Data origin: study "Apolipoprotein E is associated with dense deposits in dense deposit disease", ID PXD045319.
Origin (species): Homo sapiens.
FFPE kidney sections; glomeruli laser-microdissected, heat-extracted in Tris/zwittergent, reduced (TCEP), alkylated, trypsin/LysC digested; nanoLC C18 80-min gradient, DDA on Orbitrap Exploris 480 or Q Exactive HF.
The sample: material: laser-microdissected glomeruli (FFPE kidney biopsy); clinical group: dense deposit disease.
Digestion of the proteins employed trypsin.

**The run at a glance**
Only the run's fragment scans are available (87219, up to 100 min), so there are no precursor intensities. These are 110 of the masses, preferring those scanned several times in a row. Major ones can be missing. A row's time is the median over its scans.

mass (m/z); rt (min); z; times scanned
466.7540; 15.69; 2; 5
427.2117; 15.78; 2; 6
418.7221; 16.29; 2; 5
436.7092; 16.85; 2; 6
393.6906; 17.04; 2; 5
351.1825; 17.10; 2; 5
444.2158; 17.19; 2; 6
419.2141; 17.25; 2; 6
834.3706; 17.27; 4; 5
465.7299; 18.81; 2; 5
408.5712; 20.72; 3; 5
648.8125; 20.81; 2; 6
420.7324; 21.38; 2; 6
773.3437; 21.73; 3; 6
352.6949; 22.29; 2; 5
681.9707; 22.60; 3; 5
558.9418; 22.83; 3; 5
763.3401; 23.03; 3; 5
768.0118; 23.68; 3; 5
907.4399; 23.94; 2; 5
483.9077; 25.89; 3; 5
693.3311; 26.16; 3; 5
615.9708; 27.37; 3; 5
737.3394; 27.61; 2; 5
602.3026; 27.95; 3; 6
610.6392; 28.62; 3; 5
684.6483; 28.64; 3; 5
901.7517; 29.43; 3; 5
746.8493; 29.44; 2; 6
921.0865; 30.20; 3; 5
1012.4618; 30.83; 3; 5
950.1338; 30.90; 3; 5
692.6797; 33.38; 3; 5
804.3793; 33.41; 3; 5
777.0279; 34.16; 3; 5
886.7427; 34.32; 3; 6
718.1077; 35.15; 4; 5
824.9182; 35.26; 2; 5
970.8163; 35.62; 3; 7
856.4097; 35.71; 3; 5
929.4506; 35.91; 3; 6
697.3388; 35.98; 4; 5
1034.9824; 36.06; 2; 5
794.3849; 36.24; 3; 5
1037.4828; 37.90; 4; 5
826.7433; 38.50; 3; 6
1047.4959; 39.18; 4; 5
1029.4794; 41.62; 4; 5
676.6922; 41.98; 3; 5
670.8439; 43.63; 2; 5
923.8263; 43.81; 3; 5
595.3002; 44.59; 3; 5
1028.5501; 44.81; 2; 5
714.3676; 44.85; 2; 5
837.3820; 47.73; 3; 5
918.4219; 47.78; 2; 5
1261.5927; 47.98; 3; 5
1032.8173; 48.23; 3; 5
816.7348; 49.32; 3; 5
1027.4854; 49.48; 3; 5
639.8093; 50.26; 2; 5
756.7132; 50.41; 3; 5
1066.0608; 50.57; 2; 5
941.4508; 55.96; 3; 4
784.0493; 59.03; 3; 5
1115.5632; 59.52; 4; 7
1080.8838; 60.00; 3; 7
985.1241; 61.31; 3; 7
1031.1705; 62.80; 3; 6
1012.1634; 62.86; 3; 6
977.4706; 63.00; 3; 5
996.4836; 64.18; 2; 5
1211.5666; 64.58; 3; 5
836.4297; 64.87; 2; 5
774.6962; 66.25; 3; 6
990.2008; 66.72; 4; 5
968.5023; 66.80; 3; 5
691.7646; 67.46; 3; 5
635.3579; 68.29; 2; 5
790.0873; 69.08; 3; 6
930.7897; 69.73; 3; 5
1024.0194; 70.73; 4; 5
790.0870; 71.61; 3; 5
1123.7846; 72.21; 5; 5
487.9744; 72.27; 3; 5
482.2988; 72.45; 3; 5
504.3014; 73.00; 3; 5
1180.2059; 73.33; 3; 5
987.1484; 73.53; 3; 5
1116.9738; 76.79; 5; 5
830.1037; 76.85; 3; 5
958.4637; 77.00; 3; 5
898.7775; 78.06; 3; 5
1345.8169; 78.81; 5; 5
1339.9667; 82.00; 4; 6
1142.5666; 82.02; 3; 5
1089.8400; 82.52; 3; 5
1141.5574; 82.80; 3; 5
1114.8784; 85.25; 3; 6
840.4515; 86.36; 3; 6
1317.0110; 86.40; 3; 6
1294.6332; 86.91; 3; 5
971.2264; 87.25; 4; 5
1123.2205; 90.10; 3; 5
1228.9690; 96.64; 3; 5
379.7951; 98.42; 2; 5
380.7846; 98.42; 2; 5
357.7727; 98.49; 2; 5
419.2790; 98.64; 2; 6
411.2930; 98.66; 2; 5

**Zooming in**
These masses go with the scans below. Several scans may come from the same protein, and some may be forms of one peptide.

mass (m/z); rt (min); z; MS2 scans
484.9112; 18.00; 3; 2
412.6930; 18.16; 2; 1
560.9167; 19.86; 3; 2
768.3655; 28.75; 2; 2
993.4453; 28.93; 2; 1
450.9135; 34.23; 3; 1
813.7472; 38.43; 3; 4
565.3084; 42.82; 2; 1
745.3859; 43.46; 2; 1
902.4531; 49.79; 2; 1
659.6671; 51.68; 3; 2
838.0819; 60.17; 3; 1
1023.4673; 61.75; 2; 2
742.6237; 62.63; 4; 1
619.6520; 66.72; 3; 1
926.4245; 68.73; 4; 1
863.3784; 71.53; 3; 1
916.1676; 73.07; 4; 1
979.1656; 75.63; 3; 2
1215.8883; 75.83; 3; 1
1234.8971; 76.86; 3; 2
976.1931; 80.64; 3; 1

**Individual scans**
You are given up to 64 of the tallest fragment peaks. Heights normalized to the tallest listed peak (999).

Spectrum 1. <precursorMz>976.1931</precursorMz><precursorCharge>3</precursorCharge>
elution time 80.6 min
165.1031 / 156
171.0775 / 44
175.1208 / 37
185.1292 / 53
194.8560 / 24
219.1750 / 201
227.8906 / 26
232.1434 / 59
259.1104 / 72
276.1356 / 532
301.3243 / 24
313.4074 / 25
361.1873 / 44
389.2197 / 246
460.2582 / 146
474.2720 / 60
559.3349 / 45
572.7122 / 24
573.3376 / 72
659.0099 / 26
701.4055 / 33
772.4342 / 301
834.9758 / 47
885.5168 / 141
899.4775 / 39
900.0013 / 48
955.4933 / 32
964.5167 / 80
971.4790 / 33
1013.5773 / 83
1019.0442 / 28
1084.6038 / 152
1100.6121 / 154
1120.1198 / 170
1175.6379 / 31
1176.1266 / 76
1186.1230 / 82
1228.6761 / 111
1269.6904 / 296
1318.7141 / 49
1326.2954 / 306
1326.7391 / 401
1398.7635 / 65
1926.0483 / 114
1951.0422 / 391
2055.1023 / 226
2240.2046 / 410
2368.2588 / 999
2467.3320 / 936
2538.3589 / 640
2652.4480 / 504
Annotated peaks: y1 175.1208; int(LA) 185.1292; y2 232.1434; b2-NH3 259.1104; b2 276.1356; y3 361.1873; b3 389.2197; b4 460.2582; y4 474.2720; b5 559.3349; y5 573.3376; y6 701.4055; y7 772.4342; y15++ 834.9758; y8 885.5168; y9 1013.5773; y18-H2O++ 1019.0442; y19++ 1084.6038; y10 1100.6121; y20++ 1120.1198; y21-H2O++ 1175.6379; y21-NH3++ 1176.1266; y11 1228.6761; y23++ 1269.6904; y13 1398.7635; y17 1926.0483; y18 2055.1023; y21 2368.2588; y22 2467.3320; y23 2538.3589
Putative IDs:
  FQLAVEALEQEK(me)QGLQSQIAQVLEGR (fairly confident)

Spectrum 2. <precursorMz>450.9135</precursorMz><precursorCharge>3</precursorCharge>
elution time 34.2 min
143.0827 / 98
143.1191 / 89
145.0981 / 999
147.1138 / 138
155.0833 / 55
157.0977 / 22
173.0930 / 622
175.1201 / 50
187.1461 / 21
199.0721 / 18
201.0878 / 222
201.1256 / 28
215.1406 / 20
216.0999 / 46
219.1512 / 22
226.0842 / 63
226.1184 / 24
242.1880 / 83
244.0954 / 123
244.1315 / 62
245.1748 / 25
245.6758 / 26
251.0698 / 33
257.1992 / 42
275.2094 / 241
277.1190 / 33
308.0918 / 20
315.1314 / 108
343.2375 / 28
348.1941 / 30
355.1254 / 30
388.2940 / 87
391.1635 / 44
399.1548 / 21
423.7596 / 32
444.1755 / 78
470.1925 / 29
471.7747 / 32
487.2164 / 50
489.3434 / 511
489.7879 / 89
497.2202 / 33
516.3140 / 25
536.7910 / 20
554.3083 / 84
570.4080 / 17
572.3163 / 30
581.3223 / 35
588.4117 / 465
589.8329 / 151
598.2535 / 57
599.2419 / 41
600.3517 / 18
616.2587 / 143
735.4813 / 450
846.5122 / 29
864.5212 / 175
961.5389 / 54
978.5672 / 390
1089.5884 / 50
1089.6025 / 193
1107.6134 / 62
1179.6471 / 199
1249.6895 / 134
Annotated peaks: int(AA) 143.0827; a2 145.0981; y1 147.1138; b2-H2O 155.0833; b2 173.0930; int(TL-CO) 187.1461; int(AE) 201.0878; int(VT) 201.1256; int(TL) 215.1406; int(EN-CO) 216.0999; int(EN-H2O) 226.0842; b3-H2O 226.1184; int(LK) 242.1880; int(EN) 244.0954; b3 244.1315; y4++ 245.1748; y2-H2O 257.1992; y2 275.2094; int(EF) 277.1190; int(AEN) 315.1314; int(TLK) 343.2375; int(FVT) 348.1941; y3 388.2940; int(NEF) 391.1635; y7-H2O++ 423.7596; int(AENE) 444.1755; b5-NH3 470.1925; b5 487.2164; y4 489.3434; y8++ 489.7879; y9++ 554.3083; y5 588.4117; y10++ 589.8329; b6-H2O 598.2535; b6 616.2587; y6 735.4813; y7-H2O 846.5122; y7 864.5212; y8-NH3 961.5389; y8 978.5672; y9-H2O 1089.6025; y9 1107.6134; y11 1249.6895
Putative IDs:
  TAAENEFVTLKK (confident)

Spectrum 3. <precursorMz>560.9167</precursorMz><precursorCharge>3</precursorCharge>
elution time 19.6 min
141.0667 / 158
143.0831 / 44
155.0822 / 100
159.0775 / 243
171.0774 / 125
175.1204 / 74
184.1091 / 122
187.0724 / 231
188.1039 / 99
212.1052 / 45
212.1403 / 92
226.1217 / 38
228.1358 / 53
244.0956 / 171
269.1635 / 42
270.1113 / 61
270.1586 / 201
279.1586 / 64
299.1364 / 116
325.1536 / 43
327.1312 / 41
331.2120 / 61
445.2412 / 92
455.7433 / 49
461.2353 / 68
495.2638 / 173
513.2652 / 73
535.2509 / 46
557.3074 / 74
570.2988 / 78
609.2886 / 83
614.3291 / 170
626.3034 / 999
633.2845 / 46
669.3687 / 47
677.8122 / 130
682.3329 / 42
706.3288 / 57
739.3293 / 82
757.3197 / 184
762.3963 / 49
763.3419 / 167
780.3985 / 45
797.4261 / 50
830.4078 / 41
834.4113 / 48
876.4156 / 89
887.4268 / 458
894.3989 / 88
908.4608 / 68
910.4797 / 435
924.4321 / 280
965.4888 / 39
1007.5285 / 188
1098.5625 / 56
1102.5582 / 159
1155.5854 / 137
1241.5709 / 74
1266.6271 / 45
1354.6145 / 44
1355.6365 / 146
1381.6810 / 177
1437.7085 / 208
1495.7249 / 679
Annotated peaks: b2 155.0822; y1 175.1204; b3 270.1113; a4 299.1364; b4 327.1312; y6 626.3034; y13++ 677.8122; y14++ 706.3288; b8 757.3197; y9 924.4321; y12 1241.5709; y13 1354.6145
Putative IDs:
  GPDGP(ox)P(ox)GFP(ox)GQP(ox)GSHGR (tentative)

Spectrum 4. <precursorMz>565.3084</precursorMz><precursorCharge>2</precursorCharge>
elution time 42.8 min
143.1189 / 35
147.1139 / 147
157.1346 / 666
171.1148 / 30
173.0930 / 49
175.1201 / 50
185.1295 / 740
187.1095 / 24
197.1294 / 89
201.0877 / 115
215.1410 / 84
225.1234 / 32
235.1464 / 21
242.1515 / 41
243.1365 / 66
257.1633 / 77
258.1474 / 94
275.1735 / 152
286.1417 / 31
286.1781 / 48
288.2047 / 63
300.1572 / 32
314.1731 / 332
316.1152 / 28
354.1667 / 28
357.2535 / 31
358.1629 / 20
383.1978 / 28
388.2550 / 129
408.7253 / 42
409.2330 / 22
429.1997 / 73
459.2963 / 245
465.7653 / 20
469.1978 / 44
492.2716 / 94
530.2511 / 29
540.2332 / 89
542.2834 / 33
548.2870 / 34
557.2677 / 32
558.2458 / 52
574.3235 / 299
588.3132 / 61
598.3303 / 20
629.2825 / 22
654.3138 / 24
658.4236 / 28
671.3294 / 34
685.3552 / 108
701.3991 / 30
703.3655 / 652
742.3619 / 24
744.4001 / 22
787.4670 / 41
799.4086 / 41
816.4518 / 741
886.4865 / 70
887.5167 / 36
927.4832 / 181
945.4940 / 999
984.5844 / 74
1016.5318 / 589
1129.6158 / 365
Annotated peaks: int(GL-CO) 143.1189; y1 147.1139; int(AL-CO) 157.1346; int(GL) 171.1148; int(E(me)G-CO) 173.0930; int(AL) 185.1295; int(E(me)G) 201.0877; int(LE-CO) 215.1410; int(LE-H2O) 225.1234; int(LQ) 242.1515; int(LE) 243.1365; y2-H2O 257.1633; y2-NH3 258.1474; y2 275.1735; a3 286.1781; int(GLE) 300.1572; b3 314.1731; int(EDA) 316.1152; int(LED) 358.1629; y3 388.2550; y7++ 408.7253; int(LEDA) 429.1997; y4 459.2963; y5 574.3235; b6 671.3294; y6-H2O 685.3552; y6 703.3655; b7 742.3619; y7 816.4518; y9 1016.5318; precursor 1129.6158
Putative IDs:
  LE(me)GLEDALQK (tentative)
  LGE(me)LEDALQK (doubtful)

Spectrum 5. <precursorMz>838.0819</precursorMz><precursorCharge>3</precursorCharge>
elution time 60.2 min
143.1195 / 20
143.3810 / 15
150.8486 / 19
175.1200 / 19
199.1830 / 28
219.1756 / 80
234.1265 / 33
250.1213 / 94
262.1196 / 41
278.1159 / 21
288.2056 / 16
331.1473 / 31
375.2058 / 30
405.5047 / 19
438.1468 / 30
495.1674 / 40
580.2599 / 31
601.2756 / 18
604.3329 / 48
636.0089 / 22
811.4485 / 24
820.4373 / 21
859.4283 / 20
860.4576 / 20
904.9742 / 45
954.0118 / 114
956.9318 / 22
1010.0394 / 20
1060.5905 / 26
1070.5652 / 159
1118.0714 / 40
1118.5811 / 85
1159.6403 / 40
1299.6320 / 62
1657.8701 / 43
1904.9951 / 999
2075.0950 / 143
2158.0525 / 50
Annotated peaks: nothing assigned
Putative IDs: unidentified

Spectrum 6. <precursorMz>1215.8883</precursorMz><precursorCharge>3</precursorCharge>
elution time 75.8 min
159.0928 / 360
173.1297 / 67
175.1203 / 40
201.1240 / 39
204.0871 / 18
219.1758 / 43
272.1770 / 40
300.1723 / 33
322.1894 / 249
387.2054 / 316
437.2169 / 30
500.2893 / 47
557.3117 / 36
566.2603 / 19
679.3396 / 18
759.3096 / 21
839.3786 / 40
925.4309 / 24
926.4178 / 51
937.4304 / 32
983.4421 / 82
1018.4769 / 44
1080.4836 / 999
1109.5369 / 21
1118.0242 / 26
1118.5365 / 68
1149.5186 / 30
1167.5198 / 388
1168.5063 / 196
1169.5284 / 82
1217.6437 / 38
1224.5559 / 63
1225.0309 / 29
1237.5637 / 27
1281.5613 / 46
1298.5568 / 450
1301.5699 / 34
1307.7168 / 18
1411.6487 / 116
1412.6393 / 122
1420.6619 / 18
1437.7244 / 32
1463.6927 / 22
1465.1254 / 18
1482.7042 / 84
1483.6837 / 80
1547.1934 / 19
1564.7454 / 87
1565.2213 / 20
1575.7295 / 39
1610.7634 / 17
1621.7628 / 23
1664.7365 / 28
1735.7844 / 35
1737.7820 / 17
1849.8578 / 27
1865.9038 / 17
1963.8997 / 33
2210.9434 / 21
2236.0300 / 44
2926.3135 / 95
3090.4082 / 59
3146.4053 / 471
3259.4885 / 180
Annotated peaks: imm(W) 159.0928; a2 173.1297; y1 175.1203; b2 201.1240; int(LW-CO) 272.1770; int(LW) 300.1723; y2 322.1894; b3 387.2054; y3 437.2169; b4 500.2893; b5 557.3117; y4 566.2603; y5 679.3396; y6 839.3786; y7 926.4178; y8 983.4421; b20++ 1018.4769; y9 1080.4836; b22++ 1118.0242; y10-H2O 1149.5186; y10 1167.5198; y24++ 1224.5559; y25-NH3++ 1281.5613; y11 1298.5568; y12 1411.6487; y28 2926.3135; y30 3146.4053; y31 3259.4885
Putative IDs:
  SLWIGYSFLMHTGAGDQGGGQALMSPGSC(cam)LEDFR (confident)

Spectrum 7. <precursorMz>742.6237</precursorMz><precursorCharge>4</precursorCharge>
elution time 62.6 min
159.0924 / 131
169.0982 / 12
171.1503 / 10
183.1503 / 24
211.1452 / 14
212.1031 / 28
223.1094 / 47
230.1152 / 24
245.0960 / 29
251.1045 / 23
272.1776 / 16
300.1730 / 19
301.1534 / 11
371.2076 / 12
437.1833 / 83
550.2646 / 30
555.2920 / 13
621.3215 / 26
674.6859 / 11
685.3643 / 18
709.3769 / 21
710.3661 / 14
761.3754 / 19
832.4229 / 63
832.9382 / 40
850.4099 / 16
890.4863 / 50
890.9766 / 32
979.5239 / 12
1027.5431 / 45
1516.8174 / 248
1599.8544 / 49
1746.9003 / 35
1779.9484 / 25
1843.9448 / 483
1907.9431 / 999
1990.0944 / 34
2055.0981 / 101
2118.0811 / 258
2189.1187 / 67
Annotated peaks: imm(W) 159.0924; int(AP) 169.0982; int(PL-CO) 183.1503; int(PL) 211.1452; int(ASA-H2O) 212.1031; a2 223.1094; int(ASA) 230.1152; int(PM(ox)) 245.0960; b2 251.1045; int(WL-CO) 272.1776; int(WL) 300.1730; int(ASAA) 301.1534; int(WLA) 371.2076; b3 437.1833; b4 550.2646; y14+++ 555.2920; y14++ 832.4229; b8 850.4099; y13 1516.8174; y14-CH4SO 1599.8544; y15-CH4SO 1746.9003; y16-CH4SO 1843.9448; y16 1907.9431; y18 2118.0811; y19 2189.1187
Putative IDs:
  SYWLASAAPLPM(ox)M(ox)PLSEEAIRPYVSR (fairly confident)

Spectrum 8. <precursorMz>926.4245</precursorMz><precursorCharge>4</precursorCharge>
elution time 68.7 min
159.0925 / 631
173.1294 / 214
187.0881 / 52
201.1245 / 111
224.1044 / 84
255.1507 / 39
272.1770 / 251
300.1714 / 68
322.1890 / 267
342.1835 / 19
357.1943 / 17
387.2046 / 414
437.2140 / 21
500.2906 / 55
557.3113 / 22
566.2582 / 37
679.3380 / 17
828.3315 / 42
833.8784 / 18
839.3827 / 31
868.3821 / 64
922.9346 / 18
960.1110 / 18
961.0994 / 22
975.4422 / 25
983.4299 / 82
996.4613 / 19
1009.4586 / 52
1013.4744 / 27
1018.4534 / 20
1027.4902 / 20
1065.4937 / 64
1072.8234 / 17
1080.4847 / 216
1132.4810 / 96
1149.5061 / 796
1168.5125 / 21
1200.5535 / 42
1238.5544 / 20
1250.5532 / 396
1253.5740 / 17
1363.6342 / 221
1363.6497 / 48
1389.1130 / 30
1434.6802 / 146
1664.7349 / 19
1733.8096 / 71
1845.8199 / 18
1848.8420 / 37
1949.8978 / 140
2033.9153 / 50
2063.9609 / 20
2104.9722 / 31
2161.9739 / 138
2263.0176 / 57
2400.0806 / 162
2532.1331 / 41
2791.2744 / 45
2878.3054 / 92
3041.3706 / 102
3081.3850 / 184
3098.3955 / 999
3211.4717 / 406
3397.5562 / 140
Annotated peaks: nothing assigned
Putative IDs: no confident match

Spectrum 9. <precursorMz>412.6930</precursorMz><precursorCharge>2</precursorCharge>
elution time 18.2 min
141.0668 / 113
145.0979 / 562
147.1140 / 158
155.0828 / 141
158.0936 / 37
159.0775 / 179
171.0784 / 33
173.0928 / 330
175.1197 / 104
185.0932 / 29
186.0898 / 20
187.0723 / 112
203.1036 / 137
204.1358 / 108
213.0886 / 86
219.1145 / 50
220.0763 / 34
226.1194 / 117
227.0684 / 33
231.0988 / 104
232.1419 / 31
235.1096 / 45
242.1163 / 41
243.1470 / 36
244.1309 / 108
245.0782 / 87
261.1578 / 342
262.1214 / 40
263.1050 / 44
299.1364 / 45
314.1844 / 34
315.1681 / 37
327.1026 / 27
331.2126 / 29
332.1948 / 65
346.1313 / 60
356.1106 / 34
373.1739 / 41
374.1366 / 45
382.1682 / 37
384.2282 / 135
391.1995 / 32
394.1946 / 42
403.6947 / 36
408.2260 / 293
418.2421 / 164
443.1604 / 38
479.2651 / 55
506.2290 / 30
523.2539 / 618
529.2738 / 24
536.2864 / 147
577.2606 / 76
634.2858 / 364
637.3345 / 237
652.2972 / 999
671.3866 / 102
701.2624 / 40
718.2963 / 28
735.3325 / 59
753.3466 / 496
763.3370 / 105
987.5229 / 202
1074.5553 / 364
Annotated peaks: a2 145.0979; y1 147.1140; b2-H2O 155.0828; b2 173.0928; int(TE-CO) 203.1036; int(TE-H2O) 213.0886; int(ED-H2O) 227.0684; int(TE) 231.0988; int(DF-CO) 235.1096; y2-H2O 243.1470; y2-NH3 244.1309; int(ED) 245.0782; y2 261.1578; int(FN) 262.1214; int(DF) 263.1050; y3-NH3 391.1995; y3 408.2260; y4-NH3 506.2290; y4 523.2539; y5-H2O 634.2858; y5 652.2972; y6-H2O 735.3325; y6 753.3466
Putative IDs:
  ATEDFNK (confident)

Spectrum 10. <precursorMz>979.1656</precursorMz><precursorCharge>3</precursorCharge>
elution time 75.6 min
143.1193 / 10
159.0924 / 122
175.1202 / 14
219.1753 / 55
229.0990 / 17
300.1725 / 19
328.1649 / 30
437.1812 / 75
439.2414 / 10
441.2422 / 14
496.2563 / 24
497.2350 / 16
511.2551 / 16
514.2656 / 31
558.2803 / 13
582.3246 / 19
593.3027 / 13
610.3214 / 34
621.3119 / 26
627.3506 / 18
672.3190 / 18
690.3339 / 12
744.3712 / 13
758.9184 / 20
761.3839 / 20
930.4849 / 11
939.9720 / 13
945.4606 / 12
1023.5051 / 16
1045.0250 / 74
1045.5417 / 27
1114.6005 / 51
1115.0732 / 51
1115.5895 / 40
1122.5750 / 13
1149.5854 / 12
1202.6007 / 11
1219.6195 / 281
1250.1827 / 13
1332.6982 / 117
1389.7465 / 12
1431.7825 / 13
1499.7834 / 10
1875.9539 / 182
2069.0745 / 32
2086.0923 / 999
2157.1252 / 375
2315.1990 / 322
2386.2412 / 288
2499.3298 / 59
Against scan 7, this peptide measures about 31.99 Da lighter. The peaks in common include scan 7's b3. Shifted by that mass: that scan's y16 to 1875.9539, y18 to 2086.0923, y19 to 2157.1252.
Annotated peaks: imm(W) 159.0924; y1 175.1202; int(WL) 300.1725; b3 437.1812; int(PLPM) 439.2414; y10++ 610.3214; b5 621.3119; b6-H2O 690.3339; y13++ 758.9184; y20++ 1114.6005; b21-NH3++ 1149.5854; y10-NH3 1202.6007; y10 1219.6195; y23++ 1250.1827; y13-NH3 1499.7834; y16 1875.9539; y18-NH3 2069.0745; y18 2086.0923; y19 2157.1252; b21 2315.1990; y22 2386.2412; y23 2499.3298
Putative IDs:
  SYWLASAAPLPMMPLSEEAIRPYVSR (fairly confident)

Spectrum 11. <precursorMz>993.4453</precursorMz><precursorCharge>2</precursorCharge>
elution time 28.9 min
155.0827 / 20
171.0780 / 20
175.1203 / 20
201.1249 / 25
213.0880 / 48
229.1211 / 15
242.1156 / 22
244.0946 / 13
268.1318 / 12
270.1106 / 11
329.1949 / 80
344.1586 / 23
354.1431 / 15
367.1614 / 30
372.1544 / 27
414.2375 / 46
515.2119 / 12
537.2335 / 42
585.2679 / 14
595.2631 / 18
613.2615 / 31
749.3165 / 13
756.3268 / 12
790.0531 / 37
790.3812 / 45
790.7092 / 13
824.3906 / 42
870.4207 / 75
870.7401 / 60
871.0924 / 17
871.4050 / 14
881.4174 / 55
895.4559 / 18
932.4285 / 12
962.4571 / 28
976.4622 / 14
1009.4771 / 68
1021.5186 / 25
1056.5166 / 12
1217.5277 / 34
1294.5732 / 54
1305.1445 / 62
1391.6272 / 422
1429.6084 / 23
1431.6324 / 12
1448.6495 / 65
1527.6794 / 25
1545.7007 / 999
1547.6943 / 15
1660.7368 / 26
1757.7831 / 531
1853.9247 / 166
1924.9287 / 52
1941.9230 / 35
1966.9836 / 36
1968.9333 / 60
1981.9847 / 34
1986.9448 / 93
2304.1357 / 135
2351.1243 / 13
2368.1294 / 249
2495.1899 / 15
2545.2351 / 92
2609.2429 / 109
Annotated peaks: int(PG) 155.0827; int(P(ox)G) 171.0780; y1 175.1203; a2 201.1249; int(PD) 213.0880; b2 229.1211; int(DQ) 244.0946; int(GPP(ox)) 268.1318; int(DPG) 270.1106; y3 329.1949; int(PDPG) 367.1614; int(PGPP(ox)GD) 537.2335; y8 824.3906; y9 881.4174; y10 1009.4771; y13 1294.5732; y14 1391.6272; y15-NH3 1431.6324; y15 1448.6495; y16-H2O 1527.6794; y16 1545.7007; y17 1660.7368; y18 1757.7831
Putative IDs:
  DIPDPGPP(ox)GDQGPP(ox)GP(ox)DGPR (tentative)
  DIPDPGPP(ox)GDQGP(ox)P(ox)GPDGPR (doubtful)

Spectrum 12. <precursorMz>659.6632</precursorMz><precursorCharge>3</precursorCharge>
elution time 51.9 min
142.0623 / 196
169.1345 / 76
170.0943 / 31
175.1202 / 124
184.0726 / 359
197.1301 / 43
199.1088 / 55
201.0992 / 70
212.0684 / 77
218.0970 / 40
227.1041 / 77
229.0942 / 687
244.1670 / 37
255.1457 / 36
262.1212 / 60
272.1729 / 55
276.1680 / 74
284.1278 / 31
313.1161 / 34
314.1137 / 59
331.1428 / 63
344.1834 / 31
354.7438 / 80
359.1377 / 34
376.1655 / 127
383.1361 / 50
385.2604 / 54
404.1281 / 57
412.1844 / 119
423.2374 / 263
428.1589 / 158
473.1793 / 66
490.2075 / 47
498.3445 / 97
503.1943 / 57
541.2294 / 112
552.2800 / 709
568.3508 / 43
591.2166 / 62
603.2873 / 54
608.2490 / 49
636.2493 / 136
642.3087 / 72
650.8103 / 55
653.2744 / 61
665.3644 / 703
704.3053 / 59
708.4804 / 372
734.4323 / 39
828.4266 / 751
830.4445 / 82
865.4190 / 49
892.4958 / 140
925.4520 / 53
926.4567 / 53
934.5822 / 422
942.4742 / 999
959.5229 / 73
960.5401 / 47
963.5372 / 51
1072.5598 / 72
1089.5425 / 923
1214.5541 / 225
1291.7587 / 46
Annotated peaks: y1 175.1202; y2-NH3 255.1457; y2 272.1729; y6++ 354.7438; y3 385.2604; b3 404.1281; y4 498.3445; b4 503.1943; y6 708.4804; y8 934.5822
Putative IDs:
  (cam)-GEC(cam)VPGEQEPEPILIPR (doubtful)

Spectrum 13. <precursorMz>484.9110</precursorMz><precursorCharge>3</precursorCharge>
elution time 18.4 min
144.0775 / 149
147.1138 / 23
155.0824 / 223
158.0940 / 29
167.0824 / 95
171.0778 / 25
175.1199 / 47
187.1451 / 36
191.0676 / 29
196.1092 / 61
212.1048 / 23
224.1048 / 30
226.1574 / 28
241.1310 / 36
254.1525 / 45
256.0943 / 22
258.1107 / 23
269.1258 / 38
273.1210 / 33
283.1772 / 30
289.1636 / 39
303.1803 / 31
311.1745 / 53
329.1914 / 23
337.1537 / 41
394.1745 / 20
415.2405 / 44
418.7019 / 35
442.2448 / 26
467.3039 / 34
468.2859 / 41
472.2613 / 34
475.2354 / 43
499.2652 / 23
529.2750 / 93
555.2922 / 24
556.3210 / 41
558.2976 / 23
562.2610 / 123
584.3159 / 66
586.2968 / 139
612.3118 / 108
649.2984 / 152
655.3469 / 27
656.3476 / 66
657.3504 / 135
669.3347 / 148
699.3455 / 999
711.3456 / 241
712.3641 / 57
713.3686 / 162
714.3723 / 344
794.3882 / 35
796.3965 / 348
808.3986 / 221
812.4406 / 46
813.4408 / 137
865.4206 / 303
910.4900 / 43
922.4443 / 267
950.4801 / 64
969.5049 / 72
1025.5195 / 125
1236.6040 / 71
Annotated peaks: y1-NH3 158.0940; y1 175.1199; int(P(ox)GS) 258.1107; y4 442.2448; y5 499.2652; a6 556.3210; y12-NH3++ 562.2610; b6 584.3159; y6 612.3118; y7 699.3455; y10-H2O 950.4801; y11 1025.5195
Putative IDs:
  RGVDGVP(ox)GSP(ox)GPP(ox)GR (tentative)
  RGVDGVP(ox)GSP(ox)GP(ox)PGR (doubtful)

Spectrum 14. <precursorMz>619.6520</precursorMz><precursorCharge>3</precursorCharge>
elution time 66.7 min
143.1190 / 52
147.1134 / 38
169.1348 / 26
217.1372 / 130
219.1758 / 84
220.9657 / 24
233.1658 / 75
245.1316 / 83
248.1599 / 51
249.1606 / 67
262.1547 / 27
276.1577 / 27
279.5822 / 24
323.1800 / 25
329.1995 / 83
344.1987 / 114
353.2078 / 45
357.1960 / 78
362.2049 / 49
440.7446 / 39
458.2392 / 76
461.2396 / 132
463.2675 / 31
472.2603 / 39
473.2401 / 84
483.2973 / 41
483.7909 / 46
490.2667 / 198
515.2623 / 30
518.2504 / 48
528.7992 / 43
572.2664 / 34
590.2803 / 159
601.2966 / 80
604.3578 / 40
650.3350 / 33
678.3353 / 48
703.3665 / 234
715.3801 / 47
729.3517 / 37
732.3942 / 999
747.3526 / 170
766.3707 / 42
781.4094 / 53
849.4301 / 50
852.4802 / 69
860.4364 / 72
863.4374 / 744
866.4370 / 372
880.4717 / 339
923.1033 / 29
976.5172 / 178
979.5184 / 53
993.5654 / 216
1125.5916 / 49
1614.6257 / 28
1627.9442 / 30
Annotated peaks: a1 143.1190; y1 147.1134; y2 276.1577; a2 329.1995; b2 357.1960; b3 458.2392; y4 461.2396; y8++ 490.2667; b4 515.2623; y5-H2O 572.2664; y5 590.2803; a5 650.3350; b5 678.3353; y6 703.3665; b6-H2O 747.3526; b7-H2O 860.4364; y7 866.4370; y8 979.5184
Putative IDs:
  (cam)-LWTGYSLLYLEGQEK (leaning)

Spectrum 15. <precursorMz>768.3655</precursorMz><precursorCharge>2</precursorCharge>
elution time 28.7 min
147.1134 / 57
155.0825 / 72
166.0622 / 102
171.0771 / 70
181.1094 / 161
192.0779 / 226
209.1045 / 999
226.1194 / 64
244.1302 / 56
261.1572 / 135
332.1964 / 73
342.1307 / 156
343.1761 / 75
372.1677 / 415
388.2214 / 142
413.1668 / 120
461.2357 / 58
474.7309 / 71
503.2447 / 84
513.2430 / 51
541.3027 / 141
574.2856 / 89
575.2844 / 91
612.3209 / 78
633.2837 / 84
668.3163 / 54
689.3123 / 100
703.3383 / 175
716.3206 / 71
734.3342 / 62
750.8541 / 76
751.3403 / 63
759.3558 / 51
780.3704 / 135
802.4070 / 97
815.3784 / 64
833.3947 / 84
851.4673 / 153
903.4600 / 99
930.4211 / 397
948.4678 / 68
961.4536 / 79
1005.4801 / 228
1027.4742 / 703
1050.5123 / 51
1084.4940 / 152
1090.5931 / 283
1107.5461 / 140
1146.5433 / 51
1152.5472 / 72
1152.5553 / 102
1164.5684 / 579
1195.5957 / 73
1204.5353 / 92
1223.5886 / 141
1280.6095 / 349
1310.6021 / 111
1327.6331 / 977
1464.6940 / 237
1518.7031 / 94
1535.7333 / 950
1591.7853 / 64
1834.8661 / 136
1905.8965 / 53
Annotated peaks: y1 147.1134; a2 181.1094; b2 209.1045; y2-NH3 244.1302; y2 261.1572; y3 332.1964; b3 372.1677; y4 461.2357; y5 575.2844; b6 633.2837; y6 703.3383; b7-H2O 716.3206; b7 734.3342; precursor-H2O++ 759.3558; y7 802.4070; b8-H2O 815.3784; b8 833.3947; y8 903.4600; b9 961.4536; y9 1050.5123; y10 1107.5461; y11-H2O 1146.5433; y11 1164.5684; b11 1204.5353; y12-NH3 1310.6021; y12 1327.6331; y13 1464.6940; precursor 1535.7333
Putative IDs:
  AHYGGFTVQNEANK (confident)

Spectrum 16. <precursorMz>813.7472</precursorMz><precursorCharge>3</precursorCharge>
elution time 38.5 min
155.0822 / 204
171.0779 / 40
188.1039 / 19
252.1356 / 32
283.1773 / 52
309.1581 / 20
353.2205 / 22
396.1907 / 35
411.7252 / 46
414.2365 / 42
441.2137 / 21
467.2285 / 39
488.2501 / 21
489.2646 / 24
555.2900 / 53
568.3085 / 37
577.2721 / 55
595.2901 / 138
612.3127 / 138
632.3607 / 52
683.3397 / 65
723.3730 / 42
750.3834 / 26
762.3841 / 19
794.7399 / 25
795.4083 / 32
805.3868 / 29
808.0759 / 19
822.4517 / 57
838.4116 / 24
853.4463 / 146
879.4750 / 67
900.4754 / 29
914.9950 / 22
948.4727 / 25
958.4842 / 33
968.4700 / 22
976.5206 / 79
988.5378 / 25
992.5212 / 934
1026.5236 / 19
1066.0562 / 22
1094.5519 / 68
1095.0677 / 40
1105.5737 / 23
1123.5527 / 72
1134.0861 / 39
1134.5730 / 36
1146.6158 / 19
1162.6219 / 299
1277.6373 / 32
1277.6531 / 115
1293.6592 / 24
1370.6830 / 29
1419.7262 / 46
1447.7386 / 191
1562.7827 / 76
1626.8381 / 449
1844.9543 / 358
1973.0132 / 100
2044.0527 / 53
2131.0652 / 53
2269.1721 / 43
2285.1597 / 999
Annotated peaks: nothing assigned
Putative IDs: no confident match

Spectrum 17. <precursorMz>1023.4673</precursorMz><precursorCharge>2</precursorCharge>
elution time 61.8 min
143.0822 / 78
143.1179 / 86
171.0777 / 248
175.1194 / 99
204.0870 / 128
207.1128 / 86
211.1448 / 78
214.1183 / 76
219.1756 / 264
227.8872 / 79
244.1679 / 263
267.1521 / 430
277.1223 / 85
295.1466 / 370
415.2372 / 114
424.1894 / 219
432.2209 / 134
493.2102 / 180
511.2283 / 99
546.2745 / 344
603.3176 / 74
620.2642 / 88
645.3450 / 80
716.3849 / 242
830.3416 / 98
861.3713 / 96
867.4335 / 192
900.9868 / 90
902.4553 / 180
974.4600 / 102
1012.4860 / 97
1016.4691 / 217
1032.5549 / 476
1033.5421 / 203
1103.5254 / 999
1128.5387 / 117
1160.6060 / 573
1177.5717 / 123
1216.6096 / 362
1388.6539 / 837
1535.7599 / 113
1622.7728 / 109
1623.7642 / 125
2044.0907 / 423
Annotated peaks: nothing assigned
Putative IDs: no reliable match

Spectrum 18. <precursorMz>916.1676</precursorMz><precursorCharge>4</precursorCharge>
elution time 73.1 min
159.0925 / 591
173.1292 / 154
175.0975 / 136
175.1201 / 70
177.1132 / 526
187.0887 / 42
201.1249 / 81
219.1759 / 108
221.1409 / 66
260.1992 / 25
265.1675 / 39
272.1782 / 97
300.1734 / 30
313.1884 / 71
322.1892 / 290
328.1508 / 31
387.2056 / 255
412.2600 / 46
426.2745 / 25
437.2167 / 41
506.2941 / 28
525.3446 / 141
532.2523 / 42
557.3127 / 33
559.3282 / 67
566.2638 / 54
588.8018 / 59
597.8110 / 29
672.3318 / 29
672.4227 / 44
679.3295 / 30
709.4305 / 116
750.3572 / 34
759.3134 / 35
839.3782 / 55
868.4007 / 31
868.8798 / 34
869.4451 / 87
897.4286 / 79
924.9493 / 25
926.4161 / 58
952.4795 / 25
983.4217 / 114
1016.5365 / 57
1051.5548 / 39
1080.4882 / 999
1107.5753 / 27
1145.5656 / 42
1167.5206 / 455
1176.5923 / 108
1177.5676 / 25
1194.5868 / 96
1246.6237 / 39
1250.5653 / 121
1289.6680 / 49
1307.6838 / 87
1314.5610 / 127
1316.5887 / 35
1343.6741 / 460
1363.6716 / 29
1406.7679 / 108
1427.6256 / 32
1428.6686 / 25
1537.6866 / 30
Against scan 6, this peptide measures about 16.00 Da heavier. Shared peaks include scan 6's y2, y3, y4, y6, y7, y8, y9 and y10. Shifted by that mass: scan 6's y11 to 1314.5610, y12 to 1427.6256.
Annotated peaks: imm(W) 159.0925; a2 173.1292; y1 175.1201; b2 201.1249; int(LW-CO) 272.1782; int(LW) 300.1734; int(QAL) 313.1884; y2 322.1892; b3 387.2056; y3 437.2167; b5 557.3127; y4 566.2638; y6 839.3782; y7 926.4161; y8 983.4217; y9 1080.4882; y10 1167.5206; y11 1314.5610; y12 1427.6256
Putative IDs:
  SLWIGYSFLMHTGAGDQGGGQALM(ox)SPGSC(cam)LEDFR (fairly confident)
Probable co-eluting peptide: LLEPHC(cam)FPLSLVPTEFC(cam)PSPPALK/3 at m/z 917.14, with y2 260.1992; y5 525.3446; y7 709.4305; y9 1016.5365; b9 1107.5753; y11 1246.6237; b11 1307.6838; y12 1343.6741; b12 1406.7679

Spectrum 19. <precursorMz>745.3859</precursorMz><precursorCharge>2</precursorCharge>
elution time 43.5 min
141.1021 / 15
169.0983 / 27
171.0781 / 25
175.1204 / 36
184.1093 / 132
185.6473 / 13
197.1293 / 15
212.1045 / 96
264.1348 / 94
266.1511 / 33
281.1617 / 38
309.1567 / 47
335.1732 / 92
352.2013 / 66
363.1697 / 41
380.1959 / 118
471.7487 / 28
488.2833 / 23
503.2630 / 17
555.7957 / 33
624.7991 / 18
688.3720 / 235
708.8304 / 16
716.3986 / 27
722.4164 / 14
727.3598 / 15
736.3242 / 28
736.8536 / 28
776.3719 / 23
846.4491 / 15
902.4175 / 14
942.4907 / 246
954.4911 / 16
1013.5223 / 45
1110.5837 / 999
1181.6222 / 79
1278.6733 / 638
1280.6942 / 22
Annotated peaks: int(PA-CO) 141.1021; int(PA) 169.0983; y1 175.1204; a2 184.1093; b2 212.1045; int(PPA) 266.1511; a3 281.1617; b3 309.1567; a4 352.2013; b4 380.1959; y8++ 471.7487; y4 488.2833; y10++ 555.7957; y13++ 688.3720; y6 716.3986; y8 942.4907; y9 1013.5223; y10 1110.5837; y11 1181.6222; y12 1278.6733
Putative IDs:
  (cam)-GPPAPAPEVEELAR (leaning)

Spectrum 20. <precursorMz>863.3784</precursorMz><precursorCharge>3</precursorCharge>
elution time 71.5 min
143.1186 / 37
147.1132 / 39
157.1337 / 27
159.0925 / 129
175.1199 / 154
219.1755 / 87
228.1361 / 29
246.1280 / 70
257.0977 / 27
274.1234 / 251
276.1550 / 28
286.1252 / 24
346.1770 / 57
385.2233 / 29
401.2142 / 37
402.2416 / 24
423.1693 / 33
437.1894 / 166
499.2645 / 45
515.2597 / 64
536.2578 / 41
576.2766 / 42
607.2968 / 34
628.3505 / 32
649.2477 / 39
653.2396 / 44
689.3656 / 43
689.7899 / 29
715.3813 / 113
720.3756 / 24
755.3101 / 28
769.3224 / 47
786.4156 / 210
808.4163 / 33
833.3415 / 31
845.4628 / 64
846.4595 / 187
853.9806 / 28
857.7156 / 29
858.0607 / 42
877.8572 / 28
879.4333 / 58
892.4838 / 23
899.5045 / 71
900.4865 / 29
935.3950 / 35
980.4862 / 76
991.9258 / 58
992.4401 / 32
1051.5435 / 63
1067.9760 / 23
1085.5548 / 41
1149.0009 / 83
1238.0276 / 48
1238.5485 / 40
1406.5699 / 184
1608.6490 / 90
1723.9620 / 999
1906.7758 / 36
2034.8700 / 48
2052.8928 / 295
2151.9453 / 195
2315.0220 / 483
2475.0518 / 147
Annotated peaks: nothing assigned
Putative IDs: unknown

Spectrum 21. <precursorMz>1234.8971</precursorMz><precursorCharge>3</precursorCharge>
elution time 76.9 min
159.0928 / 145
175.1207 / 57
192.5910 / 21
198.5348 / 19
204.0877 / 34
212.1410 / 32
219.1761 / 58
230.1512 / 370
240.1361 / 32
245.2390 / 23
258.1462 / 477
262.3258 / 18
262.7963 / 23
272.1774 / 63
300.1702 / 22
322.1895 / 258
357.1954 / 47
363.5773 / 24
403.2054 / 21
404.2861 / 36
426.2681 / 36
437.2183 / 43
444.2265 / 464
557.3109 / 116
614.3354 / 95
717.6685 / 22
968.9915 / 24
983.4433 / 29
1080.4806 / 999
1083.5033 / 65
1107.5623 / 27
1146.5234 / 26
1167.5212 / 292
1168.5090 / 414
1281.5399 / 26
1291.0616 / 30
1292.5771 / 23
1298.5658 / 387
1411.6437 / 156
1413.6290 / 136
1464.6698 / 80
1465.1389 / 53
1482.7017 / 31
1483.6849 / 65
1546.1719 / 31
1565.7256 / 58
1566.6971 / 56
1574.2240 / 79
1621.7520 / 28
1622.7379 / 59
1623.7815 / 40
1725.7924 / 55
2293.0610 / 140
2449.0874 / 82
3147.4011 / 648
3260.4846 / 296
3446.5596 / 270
Annotated peaks: imm(W) 159.0928; y1 175.1207; a2 230.1512; b2-H2O 240.1361; b2 258.1462; int(LW-CO) 272.1774; int(LW) 300.1702; y2 322.1895; int(WIG) 357.1954; int(ALMS) 403.2054; y3 437.2183; b3 444.2265; b4 557.3109; b5 614.3354; y8 983.4433; y9 1080.4806; b22++ 1146.5234; y10 1167.5212; y11-NH3 1281.5399; y11 1298.5658; y12 1411.6437; y13-H2O 1464.6698; y13 1482.7017; y31-NH3++ 1621.7520
Putative IDs:
  (cam)-SLWIGYSFLMHTGAGDQGGGQALMSPGSC(cam)LEDFR (doubtful)

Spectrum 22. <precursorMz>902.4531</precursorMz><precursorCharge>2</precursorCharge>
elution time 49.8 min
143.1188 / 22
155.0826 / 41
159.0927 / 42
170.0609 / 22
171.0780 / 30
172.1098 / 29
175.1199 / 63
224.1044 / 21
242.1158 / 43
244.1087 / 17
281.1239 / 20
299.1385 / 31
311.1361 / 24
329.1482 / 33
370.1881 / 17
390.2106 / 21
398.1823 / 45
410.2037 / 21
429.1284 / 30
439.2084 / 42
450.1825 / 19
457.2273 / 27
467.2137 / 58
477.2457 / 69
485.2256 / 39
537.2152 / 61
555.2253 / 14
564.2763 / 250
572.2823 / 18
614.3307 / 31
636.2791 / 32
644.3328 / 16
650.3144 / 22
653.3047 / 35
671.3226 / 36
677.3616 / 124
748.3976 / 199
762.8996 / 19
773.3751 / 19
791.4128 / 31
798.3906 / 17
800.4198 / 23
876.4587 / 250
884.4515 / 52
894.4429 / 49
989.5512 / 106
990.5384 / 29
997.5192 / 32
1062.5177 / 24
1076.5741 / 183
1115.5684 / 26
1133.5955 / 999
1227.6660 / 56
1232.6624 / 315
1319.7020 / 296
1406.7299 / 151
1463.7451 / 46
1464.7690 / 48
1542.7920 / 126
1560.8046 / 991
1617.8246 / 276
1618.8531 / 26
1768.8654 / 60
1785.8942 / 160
Annotated peaks: int(GP) 155.0826; imm(W) 159.0927; y1 175.1199; int(PGS-H2O) 224.1044; int(PGS) 242.1158; b2 244.1087; int(GPGS) 299.1385; int(PGSS) 329.1482; a4 370.1881; y3 390.2106; b4 398.1823; y4 477.2457; y5 564.2763; b7-H2O 653.3047; b7 671.3226; y6 677.3616; y7 748.3976; y17-H2O++ 800.4198; y8 876.4587; y9 989.5512; y10 1076.5741; y11 1133.5955; y12 1232.6624; y13 1319.7020; y14 1406.7299; y15 1463.7451; y16-H2O 1542.7920; y16 1560.8046; y17 1617.8246
Putative IDs:
  WGPGSSVGSLQALSSSQR (confident)

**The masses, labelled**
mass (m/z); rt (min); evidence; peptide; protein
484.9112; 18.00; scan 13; RGVDGVP(ox)GSP(ox)GPP(ox)GR (uncertain); COL4A4, if the peptide is right
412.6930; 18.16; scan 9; ATEDFNK; FBN1
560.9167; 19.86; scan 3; GPDGP(ox)P(ox)GFP(ox)GQP(ox)GSHGR (only a guess); COL4A4, if the peptide is right
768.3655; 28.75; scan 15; AHYGGFTVQNEANK; FGB
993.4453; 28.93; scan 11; DIPDPGPP(ox)GDQGPP(ox)GP(ox)DGPR (only a guess); COL4A4, if the peptide is right
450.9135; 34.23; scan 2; TAAENEFVTLKK; KRT6B (or a close relative), a contaminant
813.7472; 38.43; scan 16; unknown; -
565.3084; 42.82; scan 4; LE(me)GLEDALQK (only a guess); KRT6B (or a close relative), a contaminant, if the peptide is right
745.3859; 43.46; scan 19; (cam)-GPPAPAPEVEELAR (uncertain); NES, if the peptide is right
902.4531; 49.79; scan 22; WGPGSSVGSLQALSSSQR; NES
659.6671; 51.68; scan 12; (cam)-GEC(cam)VPGEQEPEPILIPR (only a guess); AMBP, if the peptide is right
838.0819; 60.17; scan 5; unknown; -
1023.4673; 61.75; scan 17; unknown; -
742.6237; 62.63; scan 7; SYWLASAAPLPM(ox)M(ox)PLSEEAIRPYVSR; COL4A4
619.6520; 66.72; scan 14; (cam)-LWTGYSLLYLEGQEK (uncertain); COL4A4, if the peptide is right
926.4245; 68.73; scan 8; unknown; -
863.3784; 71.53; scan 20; unknown; -
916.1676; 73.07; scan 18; SLWIGYSFLMHTGAGDQGGGQALM(ox)SPGSC(cam)LEDFR; COL4A4
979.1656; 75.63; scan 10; SYWLASAAPLPMMPLSEEAIRPYVSR; COL4A4
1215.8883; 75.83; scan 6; SLWIGYSFLMHTGAGDQGGGQALMSPGSC(cam)LEDFR; COL4A4
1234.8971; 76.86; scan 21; (cam)-SLWIGYSFLMHTGAGDQGGGQALMSPGSC(cam)LEDFR (only a guess); COL4A4, if the peptide is right
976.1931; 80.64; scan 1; FQLAVEALEQEK(me)QGLQSQIAQVLEGR; NES

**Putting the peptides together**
- Scans 1 and 22: 2 peptides of Nestin (NES, P48681). These scans cover residues 260-285 and 1437-1454 of its 1621 residues. Scan 19 may belong here too.
- Scans 6, 7, 10 and 18: 2 peptides of Collagen alpha-4(IV) chain (COL4A4, P53420). These scans cover residues 1540-1565 and 1594-1627 of its 1690 residues. Scans 3, 11, 13, 14 and 21 may belong here too.